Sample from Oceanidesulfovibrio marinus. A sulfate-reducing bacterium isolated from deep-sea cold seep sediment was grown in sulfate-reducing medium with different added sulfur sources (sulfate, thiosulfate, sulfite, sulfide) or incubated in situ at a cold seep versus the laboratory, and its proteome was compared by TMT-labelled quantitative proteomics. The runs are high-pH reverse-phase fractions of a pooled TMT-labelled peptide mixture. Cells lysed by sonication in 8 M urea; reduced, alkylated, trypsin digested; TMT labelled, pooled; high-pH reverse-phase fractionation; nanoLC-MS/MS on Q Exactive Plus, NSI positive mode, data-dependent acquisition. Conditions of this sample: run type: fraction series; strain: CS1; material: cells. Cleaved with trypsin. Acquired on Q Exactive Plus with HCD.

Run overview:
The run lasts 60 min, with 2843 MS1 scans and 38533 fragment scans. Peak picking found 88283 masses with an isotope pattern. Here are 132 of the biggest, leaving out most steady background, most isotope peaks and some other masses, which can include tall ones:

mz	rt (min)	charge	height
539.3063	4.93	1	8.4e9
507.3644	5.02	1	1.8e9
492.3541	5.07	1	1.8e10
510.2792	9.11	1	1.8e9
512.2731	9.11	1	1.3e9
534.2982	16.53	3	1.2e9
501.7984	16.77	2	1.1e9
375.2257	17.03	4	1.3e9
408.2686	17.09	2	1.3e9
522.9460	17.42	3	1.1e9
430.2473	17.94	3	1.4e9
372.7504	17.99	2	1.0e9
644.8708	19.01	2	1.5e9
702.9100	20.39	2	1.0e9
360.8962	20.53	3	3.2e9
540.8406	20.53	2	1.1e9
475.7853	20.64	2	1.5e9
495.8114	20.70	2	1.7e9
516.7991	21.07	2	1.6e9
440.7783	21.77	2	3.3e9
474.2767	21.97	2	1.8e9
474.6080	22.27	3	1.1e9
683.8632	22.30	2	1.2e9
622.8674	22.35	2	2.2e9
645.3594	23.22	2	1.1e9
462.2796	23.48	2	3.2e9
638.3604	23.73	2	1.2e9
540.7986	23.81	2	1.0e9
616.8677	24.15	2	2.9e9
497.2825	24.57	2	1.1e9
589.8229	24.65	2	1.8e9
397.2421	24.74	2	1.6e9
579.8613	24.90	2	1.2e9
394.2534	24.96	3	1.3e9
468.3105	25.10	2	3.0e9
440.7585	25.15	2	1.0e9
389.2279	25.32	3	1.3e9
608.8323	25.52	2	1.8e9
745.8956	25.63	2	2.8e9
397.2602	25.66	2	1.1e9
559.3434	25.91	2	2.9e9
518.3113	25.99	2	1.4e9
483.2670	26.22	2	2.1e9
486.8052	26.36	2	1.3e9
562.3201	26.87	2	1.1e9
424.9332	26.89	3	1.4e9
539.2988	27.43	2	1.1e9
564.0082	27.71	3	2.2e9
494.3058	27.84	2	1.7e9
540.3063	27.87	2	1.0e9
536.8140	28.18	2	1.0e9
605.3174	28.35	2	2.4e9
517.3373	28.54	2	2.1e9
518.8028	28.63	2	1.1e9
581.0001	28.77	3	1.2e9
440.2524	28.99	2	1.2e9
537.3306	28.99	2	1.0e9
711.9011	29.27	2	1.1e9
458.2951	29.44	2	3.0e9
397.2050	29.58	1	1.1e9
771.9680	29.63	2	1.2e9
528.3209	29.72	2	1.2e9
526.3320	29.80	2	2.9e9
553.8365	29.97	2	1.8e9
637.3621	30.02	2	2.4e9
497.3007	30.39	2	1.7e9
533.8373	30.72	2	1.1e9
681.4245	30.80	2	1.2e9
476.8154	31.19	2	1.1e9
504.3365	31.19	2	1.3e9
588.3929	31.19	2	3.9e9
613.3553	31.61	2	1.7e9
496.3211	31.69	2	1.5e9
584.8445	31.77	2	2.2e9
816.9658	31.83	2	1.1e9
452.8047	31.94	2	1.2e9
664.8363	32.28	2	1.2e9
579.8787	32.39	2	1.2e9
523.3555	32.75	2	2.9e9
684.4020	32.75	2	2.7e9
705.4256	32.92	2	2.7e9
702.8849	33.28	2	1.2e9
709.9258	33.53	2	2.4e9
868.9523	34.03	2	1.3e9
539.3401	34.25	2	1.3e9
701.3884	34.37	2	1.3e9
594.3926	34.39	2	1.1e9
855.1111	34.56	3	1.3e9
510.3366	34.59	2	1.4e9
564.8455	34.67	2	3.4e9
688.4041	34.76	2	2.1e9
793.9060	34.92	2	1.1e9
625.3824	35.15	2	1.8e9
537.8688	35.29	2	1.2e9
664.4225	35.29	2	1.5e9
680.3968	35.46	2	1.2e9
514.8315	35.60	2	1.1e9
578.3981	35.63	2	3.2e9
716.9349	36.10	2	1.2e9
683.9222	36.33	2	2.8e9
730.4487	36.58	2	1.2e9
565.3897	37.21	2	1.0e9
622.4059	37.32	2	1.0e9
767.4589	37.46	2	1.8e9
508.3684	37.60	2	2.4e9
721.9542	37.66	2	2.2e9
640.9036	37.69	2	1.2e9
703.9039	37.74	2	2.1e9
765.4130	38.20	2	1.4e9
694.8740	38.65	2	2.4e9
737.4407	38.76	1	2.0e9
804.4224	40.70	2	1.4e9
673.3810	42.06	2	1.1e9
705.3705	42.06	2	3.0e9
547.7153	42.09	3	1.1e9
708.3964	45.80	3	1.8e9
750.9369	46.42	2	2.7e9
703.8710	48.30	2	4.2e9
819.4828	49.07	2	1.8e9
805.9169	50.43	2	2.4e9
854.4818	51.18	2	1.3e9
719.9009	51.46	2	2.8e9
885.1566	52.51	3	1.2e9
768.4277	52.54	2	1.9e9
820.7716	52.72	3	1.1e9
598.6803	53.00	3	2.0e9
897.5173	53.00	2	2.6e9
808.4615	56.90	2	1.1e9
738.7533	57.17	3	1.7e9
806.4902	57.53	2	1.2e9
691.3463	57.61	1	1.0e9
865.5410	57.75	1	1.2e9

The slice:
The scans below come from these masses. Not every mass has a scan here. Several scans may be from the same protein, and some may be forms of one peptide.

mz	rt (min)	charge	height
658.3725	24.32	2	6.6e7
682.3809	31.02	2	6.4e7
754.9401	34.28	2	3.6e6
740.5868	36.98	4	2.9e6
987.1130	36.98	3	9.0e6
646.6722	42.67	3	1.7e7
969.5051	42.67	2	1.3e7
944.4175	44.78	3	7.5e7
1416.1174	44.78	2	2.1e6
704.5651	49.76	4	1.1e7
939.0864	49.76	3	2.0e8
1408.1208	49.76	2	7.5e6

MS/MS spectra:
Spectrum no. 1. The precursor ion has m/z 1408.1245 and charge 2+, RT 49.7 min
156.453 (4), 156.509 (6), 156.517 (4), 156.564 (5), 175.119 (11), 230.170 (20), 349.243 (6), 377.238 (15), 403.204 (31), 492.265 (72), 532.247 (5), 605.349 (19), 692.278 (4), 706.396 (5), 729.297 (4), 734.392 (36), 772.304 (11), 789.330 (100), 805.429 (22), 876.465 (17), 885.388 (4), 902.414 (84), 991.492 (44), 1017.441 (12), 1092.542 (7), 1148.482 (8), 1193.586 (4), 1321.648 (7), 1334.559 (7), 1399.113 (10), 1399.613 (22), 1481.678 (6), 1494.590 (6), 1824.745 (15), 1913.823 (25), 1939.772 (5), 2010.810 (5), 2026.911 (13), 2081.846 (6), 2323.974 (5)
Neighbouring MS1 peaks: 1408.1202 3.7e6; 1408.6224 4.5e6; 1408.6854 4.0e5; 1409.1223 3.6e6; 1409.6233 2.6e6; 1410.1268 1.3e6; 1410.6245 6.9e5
Putative IDs:
1) (+229.16)-FDIEAADTTQC(+57.02)WMDIPC(+57.02)EGGNR | 0.99
From: Adenylyl-sulfate reductase subunit beta (aprB, A0A6P1ZM66)
Marked peaks: 175.119 -> y1, 230.170 -> whole tag, 349.243 -> a1, 377.238 -> b1, 403.204 -> y4, 492.265 -> b2, 532.247 -> y5, 605.349 -> b3, 692.278 -> y6, 706.396 -> a4, 734.392 -> b4, 772.304 -> y7-NH3, 789.330 -> y7, 805.429 -> b5, 876.465 -> b6, 885.388 -> y8-NH3, 902.414 -> y8, 991.492 -> b7, 1017.441 -> y9, 1092.542 -> b8, 1148.482 -> y10, 1193.586 -> b9, 1321.648 -> b10, 1334.559 -> y11, 1399.113 -> parent-H2O++, 1399.613 -> parent-NH3++, 1481.678 -> b11, 1494.590 -> y12, 1824.745 -> y15, 1913.823 -> b14, 1939.772 -> y16, 2010.810 -> y17, 2026.911 -> b15, 2081.846 -> y18, 2323.974 -> y20

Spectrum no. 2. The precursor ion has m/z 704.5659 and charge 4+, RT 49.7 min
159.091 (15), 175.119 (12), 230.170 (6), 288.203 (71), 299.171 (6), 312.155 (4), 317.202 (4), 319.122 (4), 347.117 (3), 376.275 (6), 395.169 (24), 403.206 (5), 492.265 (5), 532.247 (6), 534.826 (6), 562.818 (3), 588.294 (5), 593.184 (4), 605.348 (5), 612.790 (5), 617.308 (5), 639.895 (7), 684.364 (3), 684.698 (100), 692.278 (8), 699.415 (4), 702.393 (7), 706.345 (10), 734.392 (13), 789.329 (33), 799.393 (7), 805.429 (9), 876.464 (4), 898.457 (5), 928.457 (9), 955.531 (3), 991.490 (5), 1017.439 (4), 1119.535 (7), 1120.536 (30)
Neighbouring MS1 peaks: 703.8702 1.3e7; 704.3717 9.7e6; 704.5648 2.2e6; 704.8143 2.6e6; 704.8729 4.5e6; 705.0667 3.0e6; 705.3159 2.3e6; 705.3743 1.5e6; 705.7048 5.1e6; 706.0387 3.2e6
Same neutral mass as scan 1, at another charge and at about the same time. Shared peaks include scan 1's b6, b7, y1, y4, y5, y6, y7 and y9.
Putative IDs:
1) (+229.16)-FDIEAADTTQC(+57.02)WMDIPC(+57.02)EGGNR | 0.99
From: Adenylyl-sulfate reductase subunit beta (aprB, A0A6P1ZM66)
Marked peaks: 159.091 -> Imm-W, 175.119 -> y1, 230.170 -> whole tag, 395.169 -> y7++, 403.206 -> y4, 492.265 -> b2, 532.247 -> y5, 593.184 -> int C(+57.02)WMD, 605.348 -> b3, 692.278 -> y6, 734.392 -> b4, 789.329 -> y7, 805.429 -> b5, 876.464 -> b6, 991.490 -> b7, 1017.439 -> y9

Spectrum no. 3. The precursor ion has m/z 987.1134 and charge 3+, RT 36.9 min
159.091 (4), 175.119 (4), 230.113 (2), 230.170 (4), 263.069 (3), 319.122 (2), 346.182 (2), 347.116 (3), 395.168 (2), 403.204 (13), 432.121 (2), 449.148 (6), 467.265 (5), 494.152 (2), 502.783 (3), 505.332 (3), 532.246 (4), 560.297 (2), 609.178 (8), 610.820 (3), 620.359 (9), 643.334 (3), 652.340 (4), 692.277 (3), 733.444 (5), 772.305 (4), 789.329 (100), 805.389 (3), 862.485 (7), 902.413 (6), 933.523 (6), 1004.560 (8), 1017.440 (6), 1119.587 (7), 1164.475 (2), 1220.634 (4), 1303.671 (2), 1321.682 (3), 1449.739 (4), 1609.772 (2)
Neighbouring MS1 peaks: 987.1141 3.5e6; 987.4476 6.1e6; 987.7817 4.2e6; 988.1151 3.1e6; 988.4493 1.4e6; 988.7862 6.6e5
Relative to scan 2, this peptide measures about 144.08 Da heavier. Recurring here: scan 2's y1, y4, y5, y6, y7, y7++ and y9.
Putative IDs:
1) K(+229.16)FDIEAADTTQC(+57.02)WM(+15.99)DIPC(+57.02)EGGNR | 0.98
From: Adenylyl-sulfate reductase subunit beta (aprB, A0A6P1ZM66)
Marked peaks: 159.091 -> Imm-W, 175.119 -> y1, 230.113 -> int TQ, 230.170 -> whole tag, 263.069 -> int M(+15.99)D, 319.122 -> int C(+57.02)W-CO, 346.182 -> y3, 347.116 -> int C(+57.02)W, 395.168 -> y7++, 403.204 -> y4, 449.148 -> int WM(+15.99)D, 467.265 -> b6++, 494.152 -> int C(+57.02)WM(+15.99), 502.783 -> b7++, 505.332 -> b2, 532.246 -> y5, 560.297 -> b8++, 609.178 -> int C(+57.02)WM(+15.99)D, 610.820 -> b9++, 620.359 -> b3, 652.340 -> b10-H2O++, 692.277 -> y6, 733.444 -> b4, 772.305 -> y7-NH3, 789.329 -> y7, 805.389 -> b12++, 862.485 -> b5, 902.413 -> y8, 933.523 -> b6, 1004.560 -> b7, 1017.440 -> y9, 1119.587 -> b8, 1164.475 -> y10, 1220.634 -> b9, 1303.671 -> b10-H2O, 1321.682 -> b10, 1449.739 -> b11, 1609.772 -> b12

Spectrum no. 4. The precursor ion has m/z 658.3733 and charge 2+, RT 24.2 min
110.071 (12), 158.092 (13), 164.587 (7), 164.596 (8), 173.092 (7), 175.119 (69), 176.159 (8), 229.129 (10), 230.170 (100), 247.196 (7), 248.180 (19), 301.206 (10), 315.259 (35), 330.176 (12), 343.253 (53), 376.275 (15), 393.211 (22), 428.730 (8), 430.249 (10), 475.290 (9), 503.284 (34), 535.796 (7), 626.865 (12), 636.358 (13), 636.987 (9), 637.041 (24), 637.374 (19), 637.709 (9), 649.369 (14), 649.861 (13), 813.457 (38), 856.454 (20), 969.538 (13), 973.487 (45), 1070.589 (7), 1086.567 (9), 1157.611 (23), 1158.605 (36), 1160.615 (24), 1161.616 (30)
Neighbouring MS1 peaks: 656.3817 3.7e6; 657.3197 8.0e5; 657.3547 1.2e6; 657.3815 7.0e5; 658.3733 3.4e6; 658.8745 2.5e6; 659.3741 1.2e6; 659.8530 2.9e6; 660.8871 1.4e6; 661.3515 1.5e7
Putative IDs:
1) (+229.16)-IC(+57.02)PQGAITAR | 0.99
From: Adenylyl-sulfate reductase subunit beta (aprB, A0A6P1ZM66)
Marked peaks: 158.092 -> y1-NH3, 173.092 -> int TA, 175.119 -> y1, 229.129 -> y2-NH3, 230.170 -> whole tag, 315.259 -> a1, 330.176 -> y3-NH3, 343.253 -> b1, 475.290 -> a2, 503.284 -> b2, 649.369 -> parent-H2O++, 649.861 -> parent-NH3++, 813.457 -> y8, 856.454 -> b6, 969.538 -> b7, 973.487 -> y9, 1070.589 -> b8

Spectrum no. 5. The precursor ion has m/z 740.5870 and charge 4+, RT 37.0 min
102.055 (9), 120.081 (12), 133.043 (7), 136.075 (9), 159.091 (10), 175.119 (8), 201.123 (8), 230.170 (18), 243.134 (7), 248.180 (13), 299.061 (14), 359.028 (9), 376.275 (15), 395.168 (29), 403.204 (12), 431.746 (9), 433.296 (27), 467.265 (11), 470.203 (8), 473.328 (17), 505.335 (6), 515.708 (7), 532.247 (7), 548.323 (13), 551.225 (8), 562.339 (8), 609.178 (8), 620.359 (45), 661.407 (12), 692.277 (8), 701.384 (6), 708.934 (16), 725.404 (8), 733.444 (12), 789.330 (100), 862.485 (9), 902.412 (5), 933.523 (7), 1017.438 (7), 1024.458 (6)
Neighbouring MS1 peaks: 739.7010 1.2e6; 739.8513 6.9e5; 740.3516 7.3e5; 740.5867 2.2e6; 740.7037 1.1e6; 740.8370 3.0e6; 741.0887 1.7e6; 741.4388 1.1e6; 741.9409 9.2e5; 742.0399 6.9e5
Same neutral mass as scan 3, at another charge and at about the same time. The peaks in common include scan 3's y1, y4, y5, y6, y7, y7++, y8 and y9.
Putative IDs:
1) K(+229.16)FDIEAADTTQC(+57.02)WM(+15.99)DIPC(+57.02)EGGNR | 0.80
2) K(+229.16)FDIEAADTTQC(+57.02)W(+15.99)MDIPC(+57.02)EGGNR | 0.15
From: Adenylyl-sulfate reductase subunit beta (aprB, A0A6P1ZM66)
Marked peaks, taking the likeliest candidate: 102.055 -> Imm-E, 120.081 -> Imm-F, 133.043 -> Imm-C(cam), 159.091 -> Imm-W, 175.119 -> y1, 230.170 -> whole tag, 243.134 -> int IE, 395.168 -> y7++, 403.204 -> y4, 431.746 -> b5++, 467.265 -> b6++, 505.335 -> b2, 532.247 -> y5, 609.178 -> int C(+57.02)WM(+15.99)D, 620.359 -> b3, 692.277 -> y6, 733.444 -> b4, 789.330 -> y7, 862.485 -> b5, 902.412 -> y8, 933.523 -> b6, 1017.438 -> y9

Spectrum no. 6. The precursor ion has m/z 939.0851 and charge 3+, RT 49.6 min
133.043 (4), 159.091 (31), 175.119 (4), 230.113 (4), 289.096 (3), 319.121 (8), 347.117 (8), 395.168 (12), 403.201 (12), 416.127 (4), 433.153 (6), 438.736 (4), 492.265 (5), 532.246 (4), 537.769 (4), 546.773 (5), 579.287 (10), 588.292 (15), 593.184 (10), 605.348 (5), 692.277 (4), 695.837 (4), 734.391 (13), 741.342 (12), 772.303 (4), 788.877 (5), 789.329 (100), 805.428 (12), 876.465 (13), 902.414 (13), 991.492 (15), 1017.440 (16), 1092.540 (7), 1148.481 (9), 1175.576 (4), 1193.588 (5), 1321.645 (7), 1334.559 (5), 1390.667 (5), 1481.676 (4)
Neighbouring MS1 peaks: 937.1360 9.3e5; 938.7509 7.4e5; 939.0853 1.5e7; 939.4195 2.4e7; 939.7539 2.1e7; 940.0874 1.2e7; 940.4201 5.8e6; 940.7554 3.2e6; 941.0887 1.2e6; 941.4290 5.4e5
The same neutral mass as scan 1, in a different charge state and at about the same time. Recurring here: scan 1's y4, y5, y6, y7, y8, y9, y10 and y11.
Putative IDs:
1) (+229.16)-FDIEAADTTQC(+57.02)WMDIPC(+57.02)EGGNR | 0.99
From: Adenylyl-sulfate reductase subunit beta (aprB, A0A6P1ZM66)
Marked peaks: 133.043 -> Imm-C(cam), 159.091 -> Imm-W, 175.119 -> y1, 230.113 -> int TQ, 289.096 -> int QC(+57.02), 319.121 -> int C(+57.02)W-CO, 347.117 -> int C(+57.02)W, 395.168 -> y7++, 403.201 -> y4, 433.153 -> int WMD, 492.265 -> b2, 532.246 -> y5, 593.184 -> int C(+57.02)WMD, 605.348 -> b3, 692.277 -> y6, 734.391 -> b4, 772.303 -> y7-NH3, 789.329 -> y7, 805.428 -> b5, 876.465 -> b6, 902.414 -> y8, 991.492 -> b7, 1017.440 -> y9, 1092.540 -> b8, 1148.481 -> y10, 1175.576 -> b9-H2O, 1193.588 -> b9, 1321.645 -> b10, 1334.559 -> y11, 1481.676 -> b11

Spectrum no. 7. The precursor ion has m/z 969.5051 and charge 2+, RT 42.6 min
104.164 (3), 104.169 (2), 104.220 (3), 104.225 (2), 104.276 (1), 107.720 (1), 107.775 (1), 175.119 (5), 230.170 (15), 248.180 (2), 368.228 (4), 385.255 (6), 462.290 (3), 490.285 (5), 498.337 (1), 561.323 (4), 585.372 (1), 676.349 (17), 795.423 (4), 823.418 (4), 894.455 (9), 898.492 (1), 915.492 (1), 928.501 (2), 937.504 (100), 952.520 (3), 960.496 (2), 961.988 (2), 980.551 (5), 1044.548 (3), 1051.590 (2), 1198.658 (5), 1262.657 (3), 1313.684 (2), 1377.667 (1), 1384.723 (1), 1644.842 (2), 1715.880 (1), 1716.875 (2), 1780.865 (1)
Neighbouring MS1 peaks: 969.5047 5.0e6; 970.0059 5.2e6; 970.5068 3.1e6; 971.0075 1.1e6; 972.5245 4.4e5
Putative IDs:
1) (+229.16)-PYADFAPM(+15.99)GGTSIPLR | 0.98
From: Adenylyl-sulfate reductase subunit beta (aprB, A0A6P1ZM66)
Marked peaks: 175.119 -> y1, 230.170 -> whole tag, 368.228 -> y3-NH3, 385.255 -> y3, 462.290 -> a2, 490.285 -> b2, 498.337 -> y4, 561.323 -> b3, 585.372 -> y5, 676.349 -> b4, 795.423 -> a5, 823.418 -> b5, 894.455 -> b6, 937.504 -> parent-CH4SO++, 960.496 -> parent-H2O++, 980.551 -> y10-CH4SO, 1044.548 -> y10, 1051.590 -> y11-CH4SO, 1198.658 -> y12-CH4SO, 1262.657 -> y12, 1313.684 -> y13-CH4SO, 1384.723 -> y14-CH4SO

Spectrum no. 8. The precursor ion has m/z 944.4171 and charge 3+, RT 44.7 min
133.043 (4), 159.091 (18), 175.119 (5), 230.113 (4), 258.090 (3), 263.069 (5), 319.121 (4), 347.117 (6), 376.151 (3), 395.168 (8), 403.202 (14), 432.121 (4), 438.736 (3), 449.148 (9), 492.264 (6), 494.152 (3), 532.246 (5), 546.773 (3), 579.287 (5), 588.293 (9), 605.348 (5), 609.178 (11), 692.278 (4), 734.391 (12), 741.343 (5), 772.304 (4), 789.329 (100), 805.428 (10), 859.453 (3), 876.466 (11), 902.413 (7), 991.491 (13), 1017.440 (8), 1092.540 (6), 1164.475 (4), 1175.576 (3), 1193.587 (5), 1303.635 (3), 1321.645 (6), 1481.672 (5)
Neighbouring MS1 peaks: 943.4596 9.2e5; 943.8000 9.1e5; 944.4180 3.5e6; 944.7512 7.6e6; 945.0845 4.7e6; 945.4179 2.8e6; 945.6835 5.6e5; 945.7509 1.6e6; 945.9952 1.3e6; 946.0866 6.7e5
Compared with scan 2, the neutral mass is about 15.99 Da heavier. Recurring here: that scan's b7, y1, y4, y5, y6, y7, y7++ and y9.
Putative IDs:
1) (+229.16)-FDIEAADTTQC(+57.02)WM(+15.99)DIPC(+57.02)EGGNR | 0.99
From: Adenylyl-sulfate reductase subunit beta (aprB, A0A6P1ZM66)
Marked peaks: 133.043 -> Imm-C(cam), 159.091 -> Imm-W, 175.119 -> y1, 230.113 -> int TQ, 258.090 -> int PC(+57.02), 263.069 -> int M(+15.99)D, 319.121 -> int C(+57.02)W-CO, 347.117 -> int C(+57.02)W, 376.151 -> int M(+15.99)DI, 395.168 -> y7++, 403.202 -> y4, 449.148 -> int WM(+15.99)D, 492.264 -> b2, 494.152 -> int C(+57.02)WM(+15.99), 532.246 -> y5, 605.348 -> b3, 609.178 -> int C(+57.02)WM(+15.99)D, 692.278 -> y6, 734.391 -> b4, 772.304 -> y7-NH3, 789.329 -> y7, 805.428 -> b5, 876.466 -> b6, 902.413 -> y8, 991.491 -> b7, 1017.440 -> y9, 1092.540 -> b8, 1164.475 -> y10, 1175.576 -> b9-H2O, 1193.587 -> b9, 1303.635 -> b10-H2O, 1321.645 -> b10, 1481.672 -> b11

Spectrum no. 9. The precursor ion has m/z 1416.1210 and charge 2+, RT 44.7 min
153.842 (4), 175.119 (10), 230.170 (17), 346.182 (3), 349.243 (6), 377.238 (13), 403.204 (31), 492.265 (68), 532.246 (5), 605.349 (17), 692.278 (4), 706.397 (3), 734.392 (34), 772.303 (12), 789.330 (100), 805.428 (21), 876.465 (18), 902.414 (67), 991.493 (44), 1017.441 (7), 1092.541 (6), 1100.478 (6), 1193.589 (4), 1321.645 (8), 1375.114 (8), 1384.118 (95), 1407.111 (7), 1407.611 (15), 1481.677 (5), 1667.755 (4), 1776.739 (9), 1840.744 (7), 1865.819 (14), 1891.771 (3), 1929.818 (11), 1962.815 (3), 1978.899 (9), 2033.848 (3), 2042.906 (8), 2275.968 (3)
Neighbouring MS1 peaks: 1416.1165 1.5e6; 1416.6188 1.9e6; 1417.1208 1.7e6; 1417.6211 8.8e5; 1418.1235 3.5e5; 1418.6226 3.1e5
The same neutral mass as scan 8, in a different charge state and at about the same time. The peaks in common include scan 8's b11, y1, y4, y5, y6, y7, y8 and y9.
Putative IDs:
1) (+229.16)-FDIEAADTTQC(+57.02)WM(+15.99)DIPC(+57.02)EGGNR | 0.99
From: Adenylyl-sulfate reductase subunit beta (aprB, A0A6P1ZM66)
Marked peaks: 175.119 -> y1, 230.170 -> whole tag, 346.182 -> y3, 349.243 -> a1, 377.238 -> b1, 403.204 -> y4, 492.265 -> b2, 532.246 -> y5, 605.349 -> b3, 692.278 -> y6, 706.397 -> a4, 734.392 -> b4, 772.303 -> y7-NH3, 789.330 -> y7, 805.428 -> b5, 876.465 -> b6, 902.414 -> y8, 991.493 -> b7, 1017.441 -> y9, 1092.541 -> b8, 1100.478 -> y10-CH4SO, 1193.589 -> b9, 1321.645 -> b10, 1384.118 -> parent-CH4SO++, 1407.111 -> parent-H2O++, 1407.611 -> parent-NH3++, 1481.677 -> b11, 1667.755 -> b12, 1776.739 -> y15-CH4SO, 1840.744 -> y15, 1865.819 -> b14-CH4SO, 1891.771 -> y16-CH4SO, 1929.818 -> b14, 1962.815 -> y17-CH4SO, 1978.899 -> b15-CH4SO, 2033.848 -> y18-CH4SO, 2042.906 -> b15, 2275.968 -> y20-CH4SO

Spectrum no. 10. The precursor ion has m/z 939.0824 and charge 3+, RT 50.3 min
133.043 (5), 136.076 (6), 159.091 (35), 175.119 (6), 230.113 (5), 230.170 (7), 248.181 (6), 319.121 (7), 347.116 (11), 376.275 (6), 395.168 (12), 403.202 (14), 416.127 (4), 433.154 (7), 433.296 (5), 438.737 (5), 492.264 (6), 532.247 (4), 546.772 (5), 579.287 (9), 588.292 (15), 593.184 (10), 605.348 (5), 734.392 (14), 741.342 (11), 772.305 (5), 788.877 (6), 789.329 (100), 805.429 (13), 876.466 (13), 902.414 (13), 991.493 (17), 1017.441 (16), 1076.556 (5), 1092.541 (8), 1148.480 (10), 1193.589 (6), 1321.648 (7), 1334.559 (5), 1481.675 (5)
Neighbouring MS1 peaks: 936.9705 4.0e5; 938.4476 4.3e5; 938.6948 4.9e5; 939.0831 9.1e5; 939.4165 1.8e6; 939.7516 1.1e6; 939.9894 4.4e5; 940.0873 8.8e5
Same precursor as scan 6. Shared peaks include scan 6's y4, y5, y7, y7++, y8, y9, y10 and y11.
Putative IDs:
1) (+229.16)-FDIEAADTTQC(+57.02)WMDIPC(+57.02)EGGNR | 0.99
From: Adenylyl-sulfate reductase subunit beta (aprB, A0A6P1ZM66)
Marked peaks: 133.043 -> Imm-C(cam), 159.091 -> Imm-W, 175.119 -> y1, 230.113 -> int TQ, 230.170 -> whole tag, 319.121 -> int C(+57.02)W-CO, 347.116 -> int C(+57.02)W, 395.168 -> y7++, 403.202 -> y4, 433.154 -> int WMD, 492.264 -> b2, 532.247 -> y5, 593.184 -> int C(+57.02)WMD, 605.348 -> b3, 734.392 -> b4, 772.305 -> y7-NH3, 789.329 -> y7, 805.429 -> b5, 876.466 -> b6, 902.414 -> y8, 991.493 -> b7, 1017.441 -> y9, 1092.541 -> b8, 1148.480 -> y10, 1193.589 -> b9, 1321.648 -> b10, 1334.559 -> y11, 1481.675 -> b11

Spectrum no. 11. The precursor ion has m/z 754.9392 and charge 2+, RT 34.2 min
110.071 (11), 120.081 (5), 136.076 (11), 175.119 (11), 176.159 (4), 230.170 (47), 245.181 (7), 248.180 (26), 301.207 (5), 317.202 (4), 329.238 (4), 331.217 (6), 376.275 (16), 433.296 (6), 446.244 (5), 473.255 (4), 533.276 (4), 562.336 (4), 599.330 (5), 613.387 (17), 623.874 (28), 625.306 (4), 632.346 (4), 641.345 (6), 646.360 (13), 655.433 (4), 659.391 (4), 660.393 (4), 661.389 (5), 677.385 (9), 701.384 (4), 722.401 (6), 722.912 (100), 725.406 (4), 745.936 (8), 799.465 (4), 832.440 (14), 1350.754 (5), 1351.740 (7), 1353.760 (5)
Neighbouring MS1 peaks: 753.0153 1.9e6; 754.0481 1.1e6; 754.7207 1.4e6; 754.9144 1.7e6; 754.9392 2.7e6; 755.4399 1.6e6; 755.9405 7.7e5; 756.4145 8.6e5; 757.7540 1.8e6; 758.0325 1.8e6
Putative IDs:
1) (+229.16)-TTAEGSIK(+229.16)PF | 0.35
From: Adenylyl-sulfate reductase subunit beta (aprB, A0A6P1ZM66), if the peptide is right
Marked peaks: 120.081 -> Imm-F, 230.170 -> whole tag, 331.217 -> b1, 623.874 -> b8++, 632.346 -> b4, 745.936 -> parent-H2O++

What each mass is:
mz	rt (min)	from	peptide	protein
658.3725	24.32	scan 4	(+229.16)-IC(+57.02)PQGAITAR	aprB
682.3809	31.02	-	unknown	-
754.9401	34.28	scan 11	(+229.16)-TTAEGSIK(+229.16)PF (only a guess)	aprB, if the peptide is right
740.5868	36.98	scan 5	K(+229.16)FDIEAADTTQC(+57.02)WM(+15.99)DIPC(+57.02)EGGNR (site uncertain)	aprB
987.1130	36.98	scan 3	K(+229.16)FDIEAADTTQC(+57.02)WM(+15.99)DIPC(+57.02)EGGNR	aprB
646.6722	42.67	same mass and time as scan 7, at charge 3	(+229.16)-PYADFAPM(+15.99)GGTSIPLR	aprB
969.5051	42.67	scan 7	(+229.16)-PYADFAPM(+15.99)GGTSIPLR	aprB
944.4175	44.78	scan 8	(+229.16)-FDIEAADTTQC(+57.02)WM(+15.99)DIPC(+57.02)EGGNR	aprB
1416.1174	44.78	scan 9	(+229.16)-FDIEAADTTQC(+57.02)WM(+15.99)DIPC(+57.02)EGGNR	aprB
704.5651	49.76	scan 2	(+229.16)-FDIEAADTTQC(+57.02)WMDIPC(+57.02)EGGNR	aprB
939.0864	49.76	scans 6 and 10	(+229.16)-FDIEAADTTQC(+57.02)WMDIPC(+57.02)EGGNR	aprB
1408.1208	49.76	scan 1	(+229.16)-FDIEAADTTQC(+57.02)WMDIPC(+57.02)EGGNR	aprB

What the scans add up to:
- Scans 1, 2, 3, 4, 5, 6, 7, 8, 9 and 10: 4 peptides of Adenylyl-sulfate reductase subunit beta (aprB, A0A6P1ZM66). These scans cover residues 56-81 and 145-167 of its 167 residues. Scan 11 may belong here too.